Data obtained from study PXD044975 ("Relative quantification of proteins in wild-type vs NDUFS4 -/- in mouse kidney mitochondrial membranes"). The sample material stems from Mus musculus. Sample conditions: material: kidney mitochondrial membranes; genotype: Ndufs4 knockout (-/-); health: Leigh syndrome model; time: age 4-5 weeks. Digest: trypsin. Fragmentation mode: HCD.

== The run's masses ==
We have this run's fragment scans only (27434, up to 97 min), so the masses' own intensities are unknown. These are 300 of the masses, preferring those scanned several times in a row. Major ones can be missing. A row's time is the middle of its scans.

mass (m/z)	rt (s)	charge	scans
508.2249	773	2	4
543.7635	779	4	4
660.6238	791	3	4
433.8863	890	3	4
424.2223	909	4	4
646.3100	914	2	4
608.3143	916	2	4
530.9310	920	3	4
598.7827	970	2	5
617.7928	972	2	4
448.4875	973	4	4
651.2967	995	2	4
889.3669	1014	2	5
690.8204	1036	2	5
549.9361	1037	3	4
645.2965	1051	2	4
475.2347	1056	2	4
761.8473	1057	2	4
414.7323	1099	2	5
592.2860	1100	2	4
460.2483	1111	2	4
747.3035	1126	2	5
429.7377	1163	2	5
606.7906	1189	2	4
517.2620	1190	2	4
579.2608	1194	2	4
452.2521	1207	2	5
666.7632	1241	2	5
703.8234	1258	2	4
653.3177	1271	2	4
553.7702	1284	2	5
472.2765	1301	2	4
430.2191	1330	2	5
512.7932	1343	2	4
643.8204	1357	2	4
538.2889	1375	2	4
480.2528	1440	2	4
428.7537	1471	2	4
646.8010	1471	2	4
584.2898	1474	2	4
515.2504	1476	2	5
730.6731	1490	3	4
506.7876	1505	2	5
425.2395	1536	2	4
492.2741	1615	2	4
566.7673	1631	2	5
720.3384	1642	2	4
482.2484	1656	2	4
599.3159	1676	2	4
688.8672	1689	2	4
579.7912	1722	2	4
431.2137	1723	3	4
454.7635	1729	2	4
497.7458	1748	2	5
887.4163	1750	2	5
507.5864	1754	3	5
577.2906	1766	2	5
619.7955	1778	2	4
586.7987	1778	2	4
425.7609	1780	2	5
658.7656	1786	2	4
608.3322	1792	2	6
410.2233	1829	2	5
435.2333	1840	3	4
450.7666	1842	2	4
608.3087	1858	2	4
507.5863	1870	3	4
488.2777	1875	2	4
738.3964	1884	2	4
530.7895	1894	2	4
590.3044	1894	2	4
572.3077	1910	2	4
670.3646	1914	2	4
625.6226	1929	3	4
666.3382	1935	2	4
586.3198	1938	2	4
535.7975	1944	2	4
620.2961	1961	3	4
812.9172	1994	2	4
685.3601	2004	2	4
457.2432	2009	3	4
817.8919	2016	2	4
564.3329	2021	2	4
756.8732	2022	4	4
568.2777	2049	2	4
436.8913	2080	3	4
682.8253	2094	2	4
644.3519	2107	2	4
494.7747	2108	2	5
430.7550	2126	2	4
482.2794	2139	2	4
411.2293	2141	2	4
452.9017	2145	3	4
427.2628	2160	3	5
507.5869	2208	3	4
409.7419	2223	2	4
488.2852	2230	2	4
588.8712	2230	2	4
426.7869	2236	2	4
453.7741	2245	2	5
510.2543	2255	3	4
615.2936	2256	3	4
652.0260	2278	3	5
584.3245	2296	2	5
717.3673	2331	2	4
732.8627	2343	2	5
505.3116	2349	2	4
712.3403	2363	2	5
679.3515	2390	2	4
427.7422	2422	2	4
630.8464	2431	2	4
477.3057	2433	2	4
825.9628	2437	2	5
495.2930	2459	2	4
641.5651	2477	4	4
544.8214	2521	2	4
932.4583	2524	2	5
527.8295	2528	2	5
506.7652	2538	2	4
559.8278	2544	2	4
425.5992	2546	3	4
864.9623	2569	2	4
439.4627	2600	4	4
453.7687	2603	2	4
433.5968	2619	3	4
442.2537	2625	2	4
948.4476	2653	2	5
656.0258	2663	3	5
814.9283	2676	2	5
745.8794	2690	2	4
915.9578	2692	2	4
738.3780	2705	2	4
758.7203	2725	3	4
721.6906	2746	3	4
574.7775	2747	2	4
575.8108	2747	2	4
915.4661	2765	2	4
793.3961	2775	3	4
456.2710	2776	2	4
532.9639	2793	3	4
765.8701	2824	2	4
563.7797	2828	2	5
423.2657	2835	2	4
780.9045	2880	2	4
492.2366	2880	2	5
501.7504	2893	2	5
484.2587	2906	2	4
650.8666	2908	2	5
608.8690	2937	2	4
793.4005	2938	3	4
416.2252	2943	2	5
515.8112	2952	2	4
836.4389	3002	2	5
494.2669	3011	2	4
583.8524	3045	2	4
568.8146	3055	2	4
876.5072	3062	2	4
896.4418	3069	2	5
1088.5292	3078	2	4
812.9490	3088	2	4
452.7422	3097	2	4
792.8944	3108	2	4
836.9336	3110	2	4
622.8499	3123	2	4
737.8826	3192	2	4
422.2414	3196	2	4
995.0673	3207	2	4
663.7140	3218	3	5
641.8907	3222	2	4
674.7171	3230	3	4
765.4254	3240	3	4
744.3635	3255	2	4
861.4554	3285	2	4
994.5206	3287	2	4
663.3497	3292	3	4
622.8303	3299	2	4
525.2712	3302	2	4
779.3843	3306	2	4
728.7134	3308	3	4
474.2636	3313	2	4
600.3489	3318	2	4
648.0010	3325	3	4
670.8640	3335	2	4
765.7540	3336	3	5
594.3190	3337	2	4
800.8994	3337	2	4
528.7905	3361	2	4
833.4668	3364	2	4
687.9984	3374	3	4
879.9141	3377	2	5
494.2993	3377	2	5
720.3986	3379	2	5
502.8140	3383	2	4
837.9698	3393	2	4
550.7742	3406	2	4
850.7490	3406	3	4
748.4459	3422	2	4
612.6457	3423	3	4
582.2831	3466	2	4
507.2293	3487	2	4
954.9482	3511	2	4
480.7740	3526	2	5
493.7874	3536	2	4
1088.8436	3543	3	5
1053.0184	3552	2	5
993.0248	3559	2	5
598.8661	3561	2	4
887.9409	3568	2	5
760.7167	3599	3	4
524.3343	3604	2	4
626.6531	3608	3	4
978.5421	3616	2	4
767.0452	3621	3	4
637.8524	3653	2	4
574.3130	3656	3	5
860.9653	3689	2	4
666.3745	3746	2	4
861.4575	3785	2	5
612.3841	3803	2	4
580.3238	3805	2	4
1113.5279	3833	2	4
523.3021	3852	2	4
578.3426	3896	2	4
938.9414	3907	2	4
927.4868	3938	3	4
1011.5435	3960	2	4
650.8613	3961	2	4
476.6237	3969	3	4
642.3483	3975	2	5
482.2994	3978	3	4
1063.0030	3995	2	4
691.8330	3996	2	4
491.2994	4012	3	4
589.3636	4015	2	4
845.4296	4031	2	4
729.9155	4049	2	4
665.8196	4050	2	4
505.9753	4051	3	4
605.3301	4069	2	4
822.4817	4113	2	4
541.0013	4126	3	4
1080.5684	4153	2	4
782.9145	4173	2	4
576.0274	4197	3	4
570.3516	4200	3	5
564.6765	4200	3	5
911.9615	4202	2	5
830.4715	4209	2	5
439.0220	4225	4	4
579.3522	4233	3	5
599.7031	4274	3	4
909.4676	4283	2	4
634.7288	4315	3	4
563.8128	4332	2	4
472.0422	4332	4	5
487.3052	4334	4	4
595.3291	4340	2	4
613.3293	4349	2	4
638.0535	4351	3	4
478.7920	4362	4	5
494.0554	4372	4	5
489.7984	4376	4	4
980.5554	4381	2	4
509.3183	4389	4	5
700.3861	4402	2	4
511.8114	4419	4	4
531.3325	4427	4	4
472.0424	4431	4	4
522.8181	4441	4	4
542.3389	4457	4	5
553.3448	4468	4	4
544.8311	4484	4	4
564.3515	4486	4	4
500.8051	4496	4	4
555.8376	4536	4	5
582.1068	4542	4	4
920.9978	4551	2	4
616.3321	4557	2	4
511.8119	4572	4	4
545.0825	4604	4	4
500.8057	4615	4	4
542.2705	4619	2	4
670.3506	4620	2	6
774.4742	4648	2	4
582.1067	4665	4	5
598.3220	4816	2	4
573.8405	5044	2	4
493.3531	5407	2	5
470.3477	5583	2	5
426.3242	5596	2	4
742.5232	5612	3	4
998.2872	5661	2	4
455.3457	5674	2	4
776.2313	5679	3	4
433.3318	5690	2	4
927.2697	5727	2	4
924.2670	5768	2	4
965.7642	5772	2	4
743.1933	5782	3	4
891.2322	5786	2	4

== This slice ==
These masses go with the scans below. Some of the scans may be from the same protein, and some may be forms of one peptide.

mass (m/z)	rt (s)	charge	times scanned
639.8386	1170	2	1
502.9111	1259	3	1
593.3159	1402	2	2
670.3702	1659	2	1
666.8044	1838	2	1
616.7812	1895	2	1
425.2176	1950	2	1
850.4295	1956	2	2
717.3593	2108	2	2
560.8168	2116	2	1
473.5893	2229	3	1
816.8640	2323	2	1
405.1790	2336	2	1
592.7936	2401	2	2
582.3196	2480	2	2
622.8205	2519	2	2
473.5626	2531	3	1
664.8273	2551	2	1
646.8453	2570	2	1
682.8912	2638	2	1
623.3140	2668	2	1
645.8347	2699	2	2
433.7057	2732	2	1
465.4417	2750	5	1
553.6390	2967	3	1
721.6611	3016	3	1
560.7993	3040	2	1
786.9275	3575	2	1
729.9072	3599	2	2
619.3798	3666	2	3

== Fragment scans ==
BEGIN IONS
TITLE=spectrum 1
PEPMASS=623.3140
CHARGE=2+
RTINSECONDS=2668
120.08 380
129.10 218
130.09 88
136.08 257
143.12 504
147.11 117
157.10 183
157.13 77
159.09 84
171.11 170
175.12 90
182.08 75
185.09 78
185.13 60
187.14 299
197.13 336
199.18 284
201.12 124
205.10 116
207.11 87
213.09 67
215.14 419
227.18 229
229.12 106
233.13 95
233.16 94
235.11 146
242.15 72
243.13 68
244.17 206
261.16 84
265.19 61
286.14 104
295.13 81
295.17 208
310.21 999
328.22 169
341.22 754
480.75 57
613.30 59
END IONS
Ranked matches: {"GLDPYN(deam)MLPPK": "90%"}
Assignments: 341.22 (y3), 143.12 (a2), 136.08 (imm. Y), 129.10 (y1-H2O), 244.17 (y2), 171.11 (b2), 147.11 (y1), 286.14 (b3), 130.09 (y1-NH3), 480.75 (y8 2+)

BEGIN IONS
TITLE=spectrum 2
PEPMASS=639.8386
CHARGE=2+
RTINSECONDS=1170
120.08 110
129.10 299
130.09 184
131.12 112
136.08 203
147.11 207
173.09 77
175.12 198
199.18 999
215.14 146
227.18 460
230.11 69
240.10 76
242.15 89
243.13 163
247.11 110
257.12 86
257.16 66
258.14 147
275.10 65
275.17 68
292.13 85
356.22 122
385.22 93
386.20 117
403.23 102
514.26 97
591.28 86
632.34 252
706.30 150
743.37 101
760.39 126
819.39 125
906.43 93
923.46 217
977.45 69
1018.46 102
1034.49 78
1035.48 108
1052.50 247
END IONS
Ranked matches: {"ILEYQTQQQK": "99%"}
Assignments: 199.18 (a2), 227.18 (b2), 129.10 (y1-H2O), 632.34 (y5), 1052.50 (y8), 923.46 (y7), 147.11 (y1), 136.08 (imm. Y), 130.09 (y1-NH3), 243.13 (int(LE)), 258.14 (y2-NH3), 215.14 (int(LE-CO)), 760.39 (y6), 356.22 (b3), 386.20 (y3-NH3), 1035.48 (y8-NH3), 403.23 (y3), 743.37 (y6-NH3), 514.26 (y4-NH3), 906.43 (y7-NH3), 385.22 (y3-H2O), 257.12 (int(QQ)), 292.13 (int(YQ)), 1034.49 (y8-H2O), 230.11 (int(QT)), 275.17 (y2), 257.16 (y2-H2O)

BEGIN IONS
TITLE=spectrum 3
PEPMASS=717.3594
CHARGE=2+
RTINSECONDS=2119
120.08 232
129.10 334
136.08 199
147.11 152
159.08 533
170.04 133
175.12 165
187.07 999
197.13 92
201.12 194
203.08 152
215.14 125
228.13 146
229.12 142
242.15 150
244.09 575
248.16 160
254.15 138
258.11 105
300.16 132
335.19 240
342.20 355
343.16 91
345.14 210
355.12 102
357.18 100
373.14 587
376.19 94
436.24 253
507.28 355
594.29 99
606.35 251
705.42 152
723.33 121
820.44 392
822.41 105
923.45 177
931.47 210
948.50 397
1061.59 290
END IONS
Ranked matches: {"DAGEIQDVVATSTK": "99%"}
Assignments: 187.07 (b2), 373.14 (b4), 244.09 (b3), 159.08 (a2), 948.50 (y9), 820.44 (y8), 507.28 (y5), 129.10 (y1-H2O), 1061.59 (y10), 436.24 (y4), 606.35 (y6), 335.19 (y3), 345.14 (a4), 931.47 (y9-NH3), 248.16 (y2), 147.11 (y1), 705.42 (y7), 242.15 (int(IQ)), 300.16 (int(GEI)), 258.11 (int(AGE)), 355.12 (b4-H2O), 357.18 (int(IQD)), 343.16 (int(QDV))

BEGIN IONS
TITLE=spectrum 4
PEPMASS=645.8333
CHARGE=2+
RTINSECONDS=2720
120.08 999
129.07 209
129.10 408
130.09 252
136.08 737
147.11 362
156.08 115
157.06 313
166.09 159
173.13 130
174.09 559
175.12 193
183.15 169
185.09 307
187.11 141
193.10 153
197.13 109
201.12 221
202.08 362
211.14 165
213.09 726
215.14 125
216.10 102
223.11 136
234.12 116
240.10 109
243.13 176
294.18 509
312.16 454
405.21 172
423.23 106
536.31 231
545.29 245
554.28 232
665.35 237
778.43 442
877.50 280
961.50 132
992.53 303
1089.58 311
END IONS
Ranked matches: {"NSPDVLEIEFK": "99%"}
Assignments: 120.08 (imm. F), 213.09 (int(PD)), 174.09 (a2), 294.18 (y2), 312.16 (int(PDV)), 778.43 (y6), 129.10 (y1-H2O), 147.11 (y1), 202.08 (b2), 1089.58 (y9), 185.09 (int(SP)), 992.53 (y8), 877.50 (y7), 130.09 (y1-NH3), 545.29 (y9 2+), 665.35 (y5), 554.28 (int(PDVLE)), 536.31 (y4), 243.13 (int(LE)), 405.21 (y3-H2O), 215.14 (int(LE-CO)), 423.23 (y3)

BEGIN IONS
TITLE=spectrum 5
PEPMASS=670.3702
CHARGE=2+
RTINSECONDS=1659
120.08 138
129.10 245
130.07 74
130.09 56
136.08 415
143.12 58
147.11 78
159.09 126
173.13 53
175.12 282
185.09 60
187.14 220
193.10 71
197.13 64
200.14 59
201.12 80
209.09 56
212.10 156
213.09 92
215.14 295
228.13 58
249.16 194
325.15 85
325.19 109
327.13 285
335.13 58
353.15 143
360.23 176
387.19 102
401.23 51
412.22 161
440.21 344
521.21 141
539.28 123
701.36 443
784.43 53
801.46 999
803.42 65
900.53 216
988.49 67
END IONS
Ranked matches: {"DPNLVPSISNKR": "85%"}
Assignments: 801.46 (y7), 440.21 (b4), 327.13 (b3), 175.12 (y1), 900.53 (y8), 412.22 (a4), 539.28 (b5), 325.19 (int(PNL)), 213.09 (b2), 185.09 (a2), 784.43 (y7-NH3), 401.23 (y7 2+)

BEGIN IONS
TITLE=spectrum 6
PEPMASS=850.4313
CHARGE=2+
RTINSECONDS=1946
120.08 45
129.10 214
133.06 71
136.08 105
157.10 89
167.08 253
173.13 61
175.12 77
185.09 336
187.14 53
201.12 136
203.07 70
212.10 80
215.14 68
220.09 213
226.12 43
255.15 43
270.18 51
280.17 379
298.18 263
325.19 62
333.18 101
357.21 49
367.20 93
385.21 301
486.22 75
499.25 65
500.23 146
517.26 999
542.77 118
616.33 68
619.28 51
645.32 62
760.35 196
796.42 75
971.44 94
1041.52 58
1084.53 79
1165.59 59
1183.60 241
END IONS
Ranked matches: {"AASGTKEDPNLVPSISN": "99%"}
Assignments: 517.26 (y5), 280.17 (int(PSI-H2O)), 185.09 (int(PS)), 385.21 (int(PSIS)), 298.18 (int(PSI)), 167.08 (int(PS-H2O)), 1183.60 (b12), 220.09 (y2), 760.35 (b8), 500.23 (y5-NH3), 201.12 (int(SI)), 542.77 (b11 2+), 333.18 (y3), 971.44 (b10), 157.10 (int(PS-CO)), 212.10 (b3-H2O), 1084.53 (b11), 486.22 (b10 2+), 133.06 (y1), 203.07 (y2-NH3), 616.33 (y6), 499.25 (b6-NH3), 325.19 (int(PNL)), 645.32 (b7), 173.13 (int(SI-CO)), 1165.59 (b12-H2O)

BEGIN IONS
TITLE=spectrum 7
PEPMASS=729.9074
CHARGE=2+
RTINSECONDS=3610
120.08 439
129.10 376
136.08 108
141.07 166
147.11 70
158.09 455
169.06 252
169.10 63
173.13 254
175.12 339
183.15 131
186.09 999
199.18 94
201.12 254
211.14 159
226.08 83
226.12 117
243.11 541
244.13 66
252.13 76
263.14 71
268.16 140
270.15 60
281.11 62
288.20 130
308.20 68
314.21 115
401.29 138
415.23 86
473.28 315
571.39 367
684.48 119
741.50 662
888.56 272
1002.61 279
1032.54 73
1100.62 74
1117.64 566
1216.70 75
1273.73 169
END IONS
Ranked matches: {"NAGVDNFGLGLLLR": "99%"}
Assignments: 186.09 (b2), 741.50 (y7), 1117.64 (y10), 243.11 (b3), 158.09 (a2), 120.08 (imm. F), 571.39 (y5), 175.12 (y1), 1002.61 (y9), 888.56 (y8), 169.06 (b2-NH3), 1273.73 (y12), 401.29 (y3), 288.20 (y2), 684.48 (y6), 226.08 (b3-NH3), 1216.70 (y11), 1100.62 (y10-NH3)

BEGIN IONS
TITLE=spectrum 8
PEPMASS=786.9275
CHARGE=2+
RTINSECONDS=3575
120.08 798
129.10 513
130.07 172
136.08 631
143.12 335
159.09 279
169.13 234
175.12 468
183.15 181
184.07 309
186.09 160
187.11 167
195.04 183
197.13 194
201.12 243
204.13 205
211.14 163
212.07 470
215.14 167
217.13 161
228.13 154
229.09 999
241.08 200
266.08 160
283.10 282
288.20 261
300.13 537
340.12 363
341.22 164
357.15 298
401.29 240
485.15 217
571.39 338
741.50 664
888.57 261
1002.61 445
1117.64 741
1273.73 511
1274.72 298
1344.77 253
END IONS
Relative to scan 7, the neutral mass is about 114.04 Da heavier. Recurring here: scan 7's y2, y3, y5, y7, y8, y9, y10 and y12. Moved by the same mass: scan 7's b2 to 300.13 (b3 here), b3 to 357.15 (b4 here).
Ranked matches: {"NNAGVDNFGLGLLLR": "99%"}
Assignments: 229.09 (b2), 120.08 (imm. F), 1117.64 (y10), 741.50 (y7), 300.13 (b3), 1273.73 (y12), 212.07 (b2-NH3), 175.12 (y1), 1002.61 (y9), 340.12 (b4-NH3), 571.39 (y5), 357.15 (b4), 283.10 (b3-NH3), 288.20 (y2), 888.57 (y8), 1344.77 (y13), 401.29 (y3), 341.22 (int(GLGL)), 186.09 (int(NA)), 228.13 (int(AGV))

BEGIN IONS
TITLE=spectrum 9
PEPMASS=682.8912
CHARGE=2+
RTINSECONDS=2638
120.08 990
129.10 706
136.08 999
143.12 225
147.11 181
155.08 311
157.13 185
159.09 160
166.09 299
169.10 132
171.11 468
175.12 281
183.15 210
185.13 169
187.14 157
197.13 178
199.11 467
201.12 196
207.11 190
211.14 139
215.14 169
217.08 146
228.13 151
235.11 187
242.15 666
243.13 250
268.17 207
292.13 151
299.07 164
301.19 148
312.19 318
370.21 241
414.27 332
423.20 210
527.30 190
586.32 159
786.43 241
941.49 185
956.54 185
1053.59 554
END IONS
Ranked matches: {"TPLPGITVGDIGPK": "99%"}
Assignments: 129.10 (y1-H2O), 1053.59 (y11), 171.11 (a2), 199.11 (b2), 414.27 (y4), 312.19 (b3), 786.43 (y8), 268.17 (int(LPG)), 527.30 (y11 2+), 956.54 (y10), 147.11 (y1), 586.32 (y6), 301.19 (y3)

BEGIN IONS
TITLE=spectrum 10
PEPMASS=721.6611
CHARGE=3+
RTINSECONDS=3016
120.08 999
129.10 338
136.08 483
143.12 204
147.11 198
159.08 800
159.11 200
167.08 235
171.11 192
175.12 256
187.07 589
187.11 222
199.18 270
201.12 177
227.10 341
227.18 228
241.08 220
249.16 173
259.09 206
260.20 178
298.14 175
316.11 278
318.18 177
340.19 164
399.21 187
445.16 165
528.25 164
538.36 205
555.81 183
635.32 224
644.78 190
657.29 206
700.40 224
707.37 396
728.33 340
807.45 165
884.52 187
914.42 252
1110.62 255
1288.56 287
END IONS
Ranked matches: {"DAEEFGLLGSTEWAEEHSR": "99%"}
Assignments: 120.08 (imm. F), 159.08 (a2), 187.07 (b2), 728.33 (y6), 1288.56 (y11), 316.11 (b3), 199.18 (int(LL-CO)), 175.12 (y1), 914.42 (y7), 227.18 (int(LL)), 657.29 (y5), 143.12 (int(GL-CO)), 171.11 (int(GL)), 644.78 (y11 2+), 399.21 (y3), 318.18 (int(FGL)), 445.16 (b4), 528.25 (y4)

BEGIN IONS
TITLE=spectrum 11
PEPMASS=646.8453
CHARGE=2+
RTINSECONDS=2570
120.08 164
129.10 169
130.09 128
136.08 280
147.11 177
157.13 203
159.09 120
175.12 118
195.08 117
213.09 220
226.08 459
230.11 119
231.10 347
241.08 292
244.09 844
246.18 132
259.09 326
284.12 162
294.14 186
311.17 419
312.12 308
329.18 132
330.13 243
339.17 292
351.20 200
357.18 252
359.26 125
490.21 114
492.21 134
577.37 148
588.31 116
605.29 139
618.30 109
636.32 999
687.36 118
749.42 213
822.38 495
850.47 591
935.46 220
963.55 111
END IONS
Ranked matches: {"EEAITGDFALVK": "90%"}
Assignments: 850.47 (y8), 231.10 (a2), 259.09 (b2), 312.12 (b3-H2O), 241.08 (b2-H2O), 330.13 (b3), 749.42 (y7), 147.11 (y1), 129.10 (y1-H2O), 120.08 (imm. F), 577.37 (y5), 246.18 (y2), 130.09 (y1-NH3), 359.26 (y3), 963.55 (y9)

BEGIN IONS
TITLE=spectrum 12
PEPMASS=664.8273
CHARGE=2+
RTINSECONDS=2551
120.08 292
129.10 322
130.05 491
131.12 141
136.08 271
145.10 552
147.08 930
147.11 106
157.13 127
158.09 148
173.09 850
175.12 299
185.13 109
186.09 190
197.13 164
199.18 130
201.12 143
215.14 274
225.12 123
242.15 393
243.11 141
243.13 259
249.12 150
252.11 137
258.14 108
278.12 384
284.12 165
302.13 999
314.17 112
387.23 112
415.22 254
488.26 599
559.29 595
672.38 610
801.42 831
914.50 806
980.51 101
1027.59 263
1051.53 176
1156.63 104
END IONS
Ranked matches: {"GGHVNLTMLGAMQ": "75%"}
Assignments: 147.08 (y1), 130.05 (y1-NH3), 278.12 (y2), 1051.53 (b11), 252.11 (b3)

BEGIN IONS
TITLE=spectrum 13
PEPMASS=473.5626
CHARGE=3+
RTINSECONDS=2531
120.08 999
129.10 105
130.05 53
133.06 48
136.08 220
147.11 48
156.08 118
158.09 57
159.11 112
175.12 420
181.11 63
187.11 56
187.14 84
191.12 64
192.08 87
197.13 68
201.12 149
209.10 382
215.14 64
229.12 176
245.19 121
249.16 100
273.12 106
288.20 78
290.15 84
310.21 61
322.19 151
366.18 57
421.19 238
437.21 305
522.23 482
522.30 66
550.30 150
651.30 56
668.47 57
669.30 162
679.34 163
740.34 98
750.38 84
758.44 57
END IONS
Ranked matches: {"AHLDIEAFTMDR": "99%"}
Assignments: 120.08 (imm. F), 522.23 (y4), 175.12 (y1), 209.10 (b2), 437.21 (b4), 421.19 (y3), 229.12 (int(LD)), 679.34 (b6), 669.30 (y5), 322.19 (b3), 550.30 (b5), 201.12 (int(LD-CO)), 273.12 (y2-NH3), 740.34 (y6), 290.15 (y2), 750.38 (b7), 522.30 (a5), 181.11 (a2), 158.09 (y1-NH3), 366.18 (int(HLD))

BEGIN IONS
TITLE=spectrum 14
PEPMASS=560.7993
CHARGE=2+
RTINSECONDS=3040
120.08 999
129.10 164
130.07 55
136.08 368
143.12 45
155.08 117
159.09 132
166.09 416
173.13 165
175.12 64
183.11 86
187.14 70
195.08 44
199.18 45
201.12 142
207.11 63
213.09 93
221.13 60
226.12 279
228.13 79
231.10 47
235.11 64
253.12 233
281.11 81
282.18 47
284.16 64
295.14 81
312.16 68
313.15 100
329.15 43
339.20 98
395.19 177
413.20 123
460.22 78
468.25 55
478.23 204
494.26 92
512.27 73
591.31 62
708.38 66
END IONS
Ranked matches: {"ETVTVLPGASF": "99%"}
Assignments: 120.08 (imm. F), 166.09 (y1), 226.12 (int(PGA)), 253.12 (y2), 478.23 (y5), 173.13 (int(TV-CO)), 201.12 (int(TV)), 413.20 (b4-H2O), 155.08 (int(PG)), 313.15 (int(PGAS)), 339.20 (int(LPGA)), 213.09 (b2-H2O), 183.11 (int(TV-H2O)), 460.22 (y5-H2O), 512.27 (b5-H2O), 312.16 (b3-H2O), 235.11 (y2-H2O), 591.31 (y6), 231.10 (b2)

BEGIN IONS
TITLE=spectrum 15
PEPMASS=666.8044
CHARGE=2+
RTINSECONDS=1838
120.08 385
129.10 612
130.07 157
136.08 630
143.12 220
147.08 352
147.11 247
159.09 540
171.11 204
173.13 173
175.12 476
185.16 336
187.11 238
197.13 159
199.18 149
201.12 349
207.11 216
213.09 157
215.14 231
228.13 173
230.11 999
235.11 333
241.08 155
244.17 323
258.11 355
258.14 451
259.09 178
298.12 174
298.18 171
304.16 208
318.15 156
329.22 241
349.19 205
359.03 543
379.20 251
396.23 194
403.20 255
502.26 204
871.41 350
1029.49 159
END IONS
Ranked matches: {"QREPTMQWQE": "50%"}
Assignments: 159.09 (imm. W), 258.11 (y2-H2O), 871.41 (b7), 259.09 (y2-NH3)

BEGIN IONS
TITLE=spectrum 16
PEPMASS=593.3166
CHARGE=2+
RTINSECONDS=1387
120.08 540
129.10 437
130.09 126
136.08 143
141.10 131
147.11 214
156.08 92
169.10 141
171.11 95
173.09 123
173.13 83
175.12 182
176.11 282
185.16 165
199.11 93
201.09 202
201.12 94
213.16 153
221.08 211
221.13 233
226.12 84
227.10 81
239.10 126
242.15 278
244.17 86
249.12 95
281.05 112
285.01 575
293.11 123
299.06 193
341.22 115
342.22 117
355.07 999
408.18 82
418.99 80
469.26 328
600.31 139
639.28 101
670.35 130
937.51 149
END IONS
Ranked matches: {"FTPAVHASLDK": "60%"}
Assignments: 120.08 (imm. F), 129.10 (y1-H2O), 469.26 (y9 2+), 221.13 (a2), 147.11 (y1), 937.51 (y9), 670.35 (y6), 130.09 (y1-NH3), 249.12 (b2)

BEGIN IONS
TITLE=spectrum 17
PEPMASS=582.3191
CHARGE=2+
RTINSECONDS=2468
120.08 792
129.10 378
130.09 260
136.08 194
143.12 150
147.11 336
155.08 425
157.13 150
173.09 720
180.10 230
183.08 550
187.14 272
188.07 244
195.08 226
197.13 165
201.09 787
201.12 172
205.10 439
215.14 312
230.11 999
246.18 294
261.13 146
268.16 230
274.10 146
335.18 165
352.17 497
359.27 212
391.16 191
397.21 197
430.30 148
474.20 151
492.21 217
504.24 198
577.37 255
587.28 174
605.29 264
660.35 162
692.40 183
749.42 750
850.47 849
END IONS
Compared with scan 11, this peptide measures about 129.05 Da lighter. The peaks in common include scan 11's y1, y2, y3, y5, y7 and y8.
Ranked matches: {"EAITGDFALVK": "99%"}
Assignments: 850.47 (y8), 120.08 (imm. F), 201.09 (b2), 749.42 (y7), 173.09 (a2), 183.08 (b2-H2O), 129.10 (y1-H2O), 147.11 (y1), 215.14 (int(IT)), 246.18 (y2), 187.14 (int(IT-CO)), 130.09 (y1-NH3), 577.37 (y5), 359.27 (y3), 397.21 (b4-H2O), 391.16 (int(GDFA)), 692.40 (y6), 197.13 (int(IT-H2O)), 430.30 (y4), 274.10 (int(TGD))

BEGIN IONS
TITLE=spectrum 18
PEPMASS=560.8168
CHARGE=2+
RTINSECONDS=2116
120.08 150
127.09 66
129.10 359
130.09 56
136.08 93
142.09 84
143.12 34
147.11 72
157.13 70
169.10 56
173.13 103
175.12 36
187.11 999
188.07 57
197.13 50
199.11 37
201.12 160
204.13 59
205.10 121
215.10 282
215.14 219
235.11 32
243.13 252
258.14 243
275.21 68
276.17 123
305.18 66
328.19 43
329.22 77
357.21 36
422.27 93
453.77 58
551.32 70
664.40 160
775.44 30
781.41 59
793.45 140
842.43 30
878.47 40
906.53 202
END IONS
Ranked matches: {"DVLEIEFKK": "99%"}
Assignments: 187.11 (a2), 129.10 (y1-H2O), 215.10 (b2), 243.13 (int(LE)), 215.14 (int(LE-CO)), 906.53 (y7), 664.40 (y5), 120.08 (imm. F), 793.45 (y6), 276.17 (int(FK)), 422.27 (y3), 147.11 (y1), 551.32 (y4), 275.21 (y2), 453.77 (y7 2+), 130.09 (y1-NH3), 328.19 (b3), 775.44 (y6-H2O)

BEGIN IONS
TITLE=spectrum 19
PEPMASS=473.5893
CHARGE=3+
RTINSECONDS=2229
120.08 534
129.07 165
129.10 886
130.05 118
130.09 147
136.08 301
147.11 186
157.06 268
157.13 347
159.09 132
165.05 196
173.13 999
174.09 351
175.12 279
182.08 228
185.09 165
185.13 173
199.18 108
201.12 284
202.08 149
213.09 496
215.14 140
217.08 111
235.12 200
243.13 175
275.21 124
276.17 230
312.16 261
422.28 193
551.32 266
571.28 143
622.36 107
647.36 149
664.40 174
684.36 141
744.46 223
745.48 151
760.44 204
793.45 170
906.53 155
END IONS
Relative to scan 4, this peptide measures about 128.09 Da heavier. Shared peaks include scan 4's b2 and y1. Moved by the same mass: scan 4's y2 to 422.28 (y3 here), y3 to 551.32 (y4 here), y4 to 664.40 (y5 here), y5 to 793.45 (y6 here), y6 to 906.53 (y7 here).
Ranked matches: {"NSPDVLEIEFKK": "99%"}
Assignments: 129.10 (y1-H2O), 120.08 (imm. F), 174.09 (a2), 551.32 (y4), 312.16 (int(PDV)), 422.28 (y3), 147.11 (y1), 664.40 (y5), 793.45 (y6), 906.53 (y7), 202.08 (b2), 130.09 (y1-NH3), 275.21 (y2)

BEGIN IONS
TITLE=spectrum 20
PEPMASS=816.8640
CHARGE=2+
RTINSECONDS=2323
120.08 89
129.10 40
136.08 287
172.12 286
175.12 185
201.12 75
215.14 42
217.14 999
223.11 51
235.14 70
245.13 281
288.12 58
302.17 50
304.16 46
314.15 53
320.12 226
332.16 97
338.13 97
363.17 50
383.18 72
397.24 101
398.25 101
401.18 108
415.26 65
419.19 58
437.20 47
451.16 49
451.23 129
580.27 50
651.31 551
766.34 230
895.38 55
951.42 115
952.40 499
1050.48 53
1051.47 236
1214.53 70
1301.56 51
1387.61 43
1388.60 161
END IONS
Ranked matches: {"MISSYVGEN(deam)AEFER": "99%"}
Assignments: 217.14 (a2), 651.31 (y5), 952.40 (y8), 136.08 (imm. Y), 245.13 (b2), 1051.47 (y9), 766.34 (y6), 320.12 (int(SSY-H2O)), 175.12 (y1), 1388.60 (y12), 451.23 (y3), 401.18 (b4-H2O), 332.16 (b3), 338.13 (int(SSY)), 120.08 (imm. F), 201.12 (int(IS)), 1214.53 (y10), 419.19 (b4), 895.38 (y7), 314.15 (b3-H2O), 1301.56 (y11), 580.27 (y4), 437.20 (int(SSYV)), 304.16 (y2)

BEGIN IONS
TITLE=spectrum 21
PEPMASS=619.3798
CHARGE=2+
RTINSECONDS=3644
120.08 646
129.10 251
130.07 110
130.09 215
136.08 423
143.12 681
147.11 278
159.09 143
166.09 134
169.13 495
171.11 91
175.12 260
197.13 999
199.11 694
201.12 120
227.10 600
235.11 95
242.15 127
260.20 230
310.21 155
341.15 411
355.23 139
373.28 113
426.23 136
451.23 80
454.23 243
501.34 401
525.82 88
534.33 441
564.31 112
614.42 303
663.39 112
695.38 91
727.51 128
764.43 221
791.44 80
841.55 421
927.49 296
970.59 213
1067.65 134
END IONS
Ranked matches: {"GIPENLIGALLK": "99%"}
Assignments: 143.12 (a2), 534.33 (y10 2+), 841.55 (y8), 341.15 (int(PEN)), 501.34 (y5), 614.42 (y6), 147.11 (y1), 129.10 (y1-H2O), 454.23 (int(IPEN)), 260.20 (y2), 130.09 (y1-NH3), 970.59 (y9), 355.23 (int(LIGA)), 1067.65 (y10), 727.51 (y7), 242.15 (int(IGA)), 373.28 (y3), 171.11 (b2), 525.82 (y10-NH3 2+)

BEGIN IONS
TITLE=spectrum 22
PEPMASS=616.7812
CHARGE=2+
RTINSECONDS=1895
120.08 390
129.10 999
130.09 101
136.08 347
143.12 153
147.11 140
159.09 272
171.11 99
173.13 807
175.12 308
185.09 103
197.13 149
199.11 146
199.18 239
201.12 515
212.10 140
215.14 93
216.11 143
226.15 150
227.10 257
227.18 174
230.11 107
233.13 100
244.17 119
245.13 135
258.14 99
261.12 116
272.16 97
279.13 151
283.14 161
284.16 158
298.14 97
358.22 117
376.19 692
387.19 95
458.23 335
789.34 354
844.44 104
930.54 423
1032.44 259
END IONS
Ranked matches: {"SLGWSEDGPER": "99%"}
Assignments: 173.13 (a2), 201.12 (b2), 789.34 (y7), 175.12 (y1), 159.09 (imm. W), 1032.44 (y9), 258.14 (b3)

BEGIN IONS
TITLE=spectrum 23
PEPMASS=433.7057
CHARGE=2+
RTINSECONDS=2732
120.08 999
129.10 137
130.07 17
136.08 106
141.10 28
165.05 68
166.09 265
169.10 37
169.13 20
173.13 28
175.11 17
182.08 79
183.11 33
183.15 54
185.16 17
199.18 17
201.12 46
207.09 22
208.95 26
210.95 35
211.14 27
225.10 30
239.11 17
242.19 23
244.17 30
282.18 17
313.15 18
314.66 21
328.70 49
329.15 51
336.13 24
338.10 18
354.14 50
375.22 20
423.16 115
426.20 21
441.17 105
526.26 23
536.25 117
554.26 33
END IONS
Ranked matches: {"DTHSLFF": "90%"}
Assignments: 120.08 (imm. F), 166.09 (y1), 536.25 (b5-H2O), 423.16 (b4-H2O), 441.17 (b4), 354.14 (b3), 201.12 (int(SL)), 183.11 (int(SL-H2O)), 554.26 (b5), 225.10 (int(HS)), 173.13 (int(SL-CO)), 336.13 (b3-H2O), 526.26 (a5), 207.09 (int(HS-H2O)), 313.15 (y2), 239.11 (int(TH))

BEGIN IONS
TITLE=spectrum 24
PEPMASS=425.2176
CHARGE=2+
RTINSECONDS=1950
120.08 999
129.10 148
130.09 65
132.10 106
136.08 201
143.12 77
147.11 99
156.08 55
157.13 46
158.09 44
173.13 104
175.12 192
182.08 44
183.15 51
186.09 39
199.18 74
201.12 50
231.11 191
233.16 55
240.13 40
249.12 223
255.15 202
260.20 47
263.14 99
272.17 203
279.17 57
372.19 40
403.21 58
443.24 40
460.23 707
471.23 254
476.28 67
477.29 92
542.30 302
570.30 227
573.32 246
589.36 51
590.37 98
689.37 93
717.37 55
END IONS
Ranked matches: {"EFIGMPR": "99%"}
Assignments: 120.08 (imm. F), 460.23 (y4), 573.32 (y5), 249.12 (a2), 272.17 (y2), 255.15 (y2-NH3), 175.12 (y1), 403.21 (y3), 158.09 (y1-NH3), 372.19 (b3-H2O)

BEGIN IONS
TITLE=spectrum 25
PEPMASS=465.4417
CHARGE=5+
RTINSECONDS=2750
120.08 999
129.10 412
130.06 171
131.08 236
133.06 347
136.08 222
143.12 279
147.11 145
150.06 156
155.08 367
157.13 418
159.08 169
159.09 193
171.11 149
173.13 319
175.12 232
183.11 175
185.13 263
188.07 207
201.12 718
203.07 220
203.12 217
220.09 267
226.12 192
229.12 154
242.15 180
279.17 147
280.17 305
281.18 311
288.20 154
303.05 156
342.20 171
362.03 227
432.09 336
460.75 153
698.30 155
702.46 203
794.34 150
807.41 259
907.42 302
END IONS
Ranked matches: {"NAAGHLDDLPGALSALSDLHAHK": "60%"}
Assignments: 129.10 (y1-H2O), 907.42 (b9), 807.41 (y7), 460.75 (y8 2+), 794.34 (b8), 147.11 (y1)

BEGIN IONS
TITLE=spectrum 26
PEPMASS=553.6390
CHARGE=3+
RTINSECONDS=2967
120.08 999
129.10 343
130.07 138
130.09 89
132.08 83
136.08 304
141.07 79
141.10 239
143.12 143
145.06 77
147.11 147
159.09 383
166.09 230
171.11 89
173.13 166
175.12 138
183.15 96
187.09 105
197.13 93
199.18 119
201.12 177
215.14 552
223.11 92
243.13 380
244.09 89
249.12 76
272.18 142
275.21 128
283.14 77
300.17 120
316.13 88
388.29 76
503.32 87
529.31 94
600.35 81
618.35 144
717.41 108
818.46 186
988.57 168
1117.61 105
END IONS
Ranked matches: {"IELWEGLTVDDIKK": "99%"}
Assignments: 215.14 (a2), 159.09 (imm. W), 243.13 (b2), 129.10 (y1-H2O), 818.46 (y7), 988.57 (y9), 147.11 (y1), 618.35 (y5), 275.21 (y2), 717.41 (y6), 1117.61 (y10), 130.09 (y1-NH3), 503.32 (y4), 388.29 (y3)

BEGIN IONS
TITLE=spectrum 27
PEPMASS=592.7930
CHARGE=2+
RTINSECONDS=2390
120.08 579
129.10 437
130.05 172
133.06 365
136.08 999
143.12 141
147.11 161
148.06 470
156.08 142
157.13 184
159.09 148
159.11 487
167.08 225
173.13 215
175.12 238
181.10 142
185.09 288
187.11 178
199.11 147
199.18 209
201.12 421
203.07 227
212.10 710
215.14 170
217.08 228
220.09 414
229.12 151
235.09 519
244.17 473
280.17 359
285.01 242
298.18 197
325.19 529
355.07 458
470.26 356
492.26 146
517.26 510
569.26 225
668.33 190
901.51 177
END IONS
Relative to scan 6, this peptide measures about 515.28 Da lighter. The peaks in common include that scan's y1, y2 and y5. Moved by the same mass: that scan's b11 to 569.26 (b5 here), b12 to 668.33 (b6 here).
Ranked matches: {"EDPNLVPSISN": "80%"}
Assignments: 517.26 (y5), 220.09 (y2), 133.06 (y1), 217.08 (a2), 203.07 (y2-NH3), 569.26 (b5), 668.33 (b6)

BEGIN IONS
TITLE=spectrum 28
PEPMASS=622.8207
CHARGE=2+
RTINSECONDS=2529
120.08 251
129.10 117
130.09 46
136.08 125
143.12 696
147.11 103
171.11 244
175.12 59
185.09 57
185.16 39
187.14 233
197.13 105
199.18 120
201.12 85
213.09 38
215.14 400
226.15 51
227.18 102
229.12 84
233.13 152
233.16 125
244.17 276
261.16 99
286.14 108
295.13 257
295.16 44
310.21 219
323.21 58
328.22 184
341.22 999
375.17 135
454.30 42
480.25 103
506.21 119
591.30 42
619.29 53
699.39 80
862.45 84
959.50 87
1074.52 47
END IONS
Against scan 1, this peptide measures about 0.99 Da lighter. The peaks in common include that scan's b2, b3, y1, y2 and y3. Shifted by that mass, divided by the ion's charge: that scan's y8 2+ to 480.25.
Ranked matches: {"GLDPYNMLPPK": "99%"}
Assignments: 341.22 (y3), 143.12 (a2), 244.17 (y2), 171.11 (b2), 375.17 (int(PYN)), 136.08 (imm. Y), 506.21 (int(PYNM)), 129.10 (y1-H2O), 286.14 (b3), 480.25 (y8 2+), 147.11 (y1), 959.50 (y8), 201.12 (int(LD-CO)), 229.12 (int(LD)), 862.45 (y7), 699.39 (y6), 323.21 (y3-H2O), 185.09 (int(DP-CO)), 619.29 (int(PYNML)), 226.15 (y2-H2O), 1074.52 (y9), 130.09 (y1-NH3), 454.30 (y4), 213.09 (int(DP))

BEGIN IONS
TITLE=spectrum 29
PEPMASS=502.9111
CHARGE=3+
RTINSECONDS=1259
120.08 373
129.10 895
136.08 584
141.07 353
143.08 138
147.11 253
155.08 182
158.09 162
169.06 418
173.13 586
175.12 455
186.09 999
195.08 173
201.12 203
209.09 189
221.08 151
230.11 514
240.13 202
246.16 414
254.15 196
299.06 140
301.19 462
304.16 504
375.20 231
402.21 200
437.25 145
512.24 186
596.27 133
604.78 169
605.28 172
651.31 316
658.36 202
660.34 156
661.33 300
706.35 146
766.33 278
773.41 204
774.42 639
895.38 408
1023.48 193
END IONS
Ranked matches: {"ANIGQKEDFEEAR": "99%"}
Assignments: 186.09 (b2), 175.12 (y1), 169.06 (b2-NH3), 246.16 (y2), 895.38 (y7), 120.08 (imm. F), 651.31 (y5), 661.33 (y11 2+), 766.33 (y6), 375.20 (y3), 1023.48 (y8), 512.24 (y8 2+), 605.28 (y10 2+ iso1), 604.78 (y10 2+), 158.09 (a2), 596.27 (y10-NH3 2+)

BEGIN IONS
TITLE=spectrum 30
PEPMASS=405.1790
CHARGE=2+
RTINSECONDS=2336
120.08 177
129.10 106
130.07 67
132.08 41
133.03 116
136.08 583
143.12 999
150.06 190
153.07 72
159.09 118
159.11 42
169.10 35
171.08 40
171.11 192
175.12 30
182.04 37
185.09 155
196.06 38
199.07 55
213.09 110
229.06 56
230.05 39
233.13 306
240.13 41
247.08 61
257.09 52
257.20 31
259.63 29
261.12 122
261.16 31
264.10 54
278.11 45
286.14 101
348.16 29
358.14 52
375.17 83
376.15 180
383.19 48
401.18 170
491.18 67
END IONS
Relative to scan 28, this peptide measures about 435.28 Da lighter. Shared peaks include scan 28's b2 and b3. Moved by the same mass: that scan's y6 to 264.10 (y2 here).
Ranked matches: {"GLDPYNM": "95%"}
Assignments: 143.12 (a2), 136.08 (imm. Y), 233.13 (int(PY-CO)), 171.11 (b2), 150.06 (y1), 376.15 (int(DPY)), 185.09 (int(DP-CO)), 261.12 (int(PY)), 213.09 (int(DP)), 286.14 (b3), 375.17 (int(PYN)), 247.08 (y2-NH3), 264.10 (y2), 383.19 (b4), 278.11 (int(YN))

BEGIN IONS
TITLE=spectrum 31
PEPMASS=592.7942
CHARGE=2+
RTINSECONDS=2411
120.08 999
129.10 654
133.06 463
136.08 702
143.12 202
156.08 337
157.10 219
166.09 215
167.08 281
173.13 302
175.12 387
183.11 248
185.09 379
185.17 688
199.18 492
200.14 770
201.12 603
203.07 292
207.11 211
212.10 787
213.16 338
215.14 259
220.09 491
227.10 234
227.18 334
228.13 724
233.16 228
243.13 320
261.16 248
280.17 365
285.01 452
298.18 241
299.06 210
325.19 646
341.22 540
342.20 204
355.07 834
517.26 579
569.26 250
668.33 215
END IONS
Relative to scan 6, this peptide measures about 515.27 Da lighter. The peaks in common include that scan's y1, y2 and y5. Shifted by that mass: that scan's b11 to 569.26 (b5 here), b12 to 668.33 (b6 here).
Ranked matches: {"EDPNLVPSISN": "80%"}
Assignments: 517.26 (y5), 220.09 (y2), 133.06 (y1), 203.07 (y2-NH3), 569.26 (b5), 668.33 (b6)

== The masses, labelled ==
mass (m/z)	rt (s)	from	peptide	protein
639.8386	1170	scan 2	ILEYQTQQQK	Acox2
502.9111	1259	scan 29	ANIGQKEDFEEAR	Ass1
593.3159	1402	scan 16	FTPAVHASLDK (uncertain)	Hba (or a close relative), if the peptide is right
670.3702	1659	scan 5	DPNLVPSISNKR	Cox5b
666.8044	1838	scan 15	QREPTMQWQE (uncertain)	Ndufb11, if the peptide is right
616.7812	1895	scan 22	SLGWSEDGPER	Acox2
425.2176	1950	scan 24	EFIGMPR	Folh1
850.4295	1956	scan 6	AASGTKEDPNLVPSISN	Cox5b
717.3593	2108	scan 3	DAGEIQDVVATSTK	Eci3
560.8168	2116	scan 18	DVLEIEFKK	Ass1
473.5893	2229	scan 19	NSPDVLEIEFKK	Ass1
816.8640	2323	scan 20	MISSYVGEN(deam)AEFER	Oxct1
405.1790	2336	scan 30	GLDPYNM	Cox5b
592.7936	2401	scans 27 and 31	EDPNLVPSISN (uncertain)	Cox5b, if the peptide is right
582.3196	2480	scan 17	EAITGDFALVK	Oxct1
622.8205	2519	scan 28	GLDPYNMLPPK	Cox5b
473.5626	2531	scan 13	AHLDIEAFTMDR	Ass1
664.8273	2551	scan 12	GGHVNLTMLGAMQ (uncertain)	Oxct1, if the peptide is right
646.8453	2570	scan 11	EEAITGDFALVK	Oxct1
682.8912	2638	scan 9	TPLPGITVGDIGPK	Acox2
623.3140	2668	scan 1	GLDPYN(deam)MLPPK	Cox5b
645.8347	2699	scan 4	NSPDVLEIEFK	Ass1
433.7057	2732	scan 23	DTHSLFF	Ddost
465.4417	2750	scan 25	NAAGHLDDLPGALSALSDLHAHK (uncertain)	a variant or close relative of Hba, if the peptide is right
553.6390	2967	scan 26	IELWEGLTVDDIKK	Oxct1
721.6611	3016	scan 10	DAEEFGLLGSTEWAEEHSR	Folh1
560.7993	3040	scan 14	ETVTVLPGASF	Oxct1
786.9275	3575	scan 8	NNAGVDNFGLGLLLR	Oxct1
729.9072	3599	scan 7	NAGVDNFGLGLLLR	Oxct1
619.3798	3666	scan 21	GIPENLIGALLK	Oxct1

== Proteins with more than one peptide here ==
- Scans 1, 5, 6, 28 and 30: 4 peptides of Cytochrome c oxidase subunit 5B, mitochondrial (Cox5b, P19536). These scans cover residues 57-86 of its 128 residues. Scans 27 and 31 may belong here too.
- Scans 2, 9 and 22: 3 peptides of Peroxisomal acyl-coenzyme A oxidase 2 (Acox2, Q9QXD1). These scans cover residues 93-103, 231-244 and 337-346 of its 681 residues.
- Scans 4, 13, 18, 19 and 29: 5 peptides of Argininosuccinate synthase (Ass1, P16460). These scans cover residues 36-48, 218-229 and 293-304 of its 412 residues.
- Scans 7, 8, 11, 14, 17, 20, 21 and 26: 8 peptides of Succinyl-CoA:3-ketoacid coenzyme A transferase 1, mitochondrial (Oxct1, Q9D0K2). These scans cover residues 68-79, 90-104, 111-124, 200-211, 369-379 and 487-500 of its 520 residues. Scan 12 may belong here too.
- Scans 10 and 24: 2 peptides of Glutamate carboxypeptidase 2 (Folh1, O35409). These scans cover residues 424-442 and 507-513 of its 752 residues.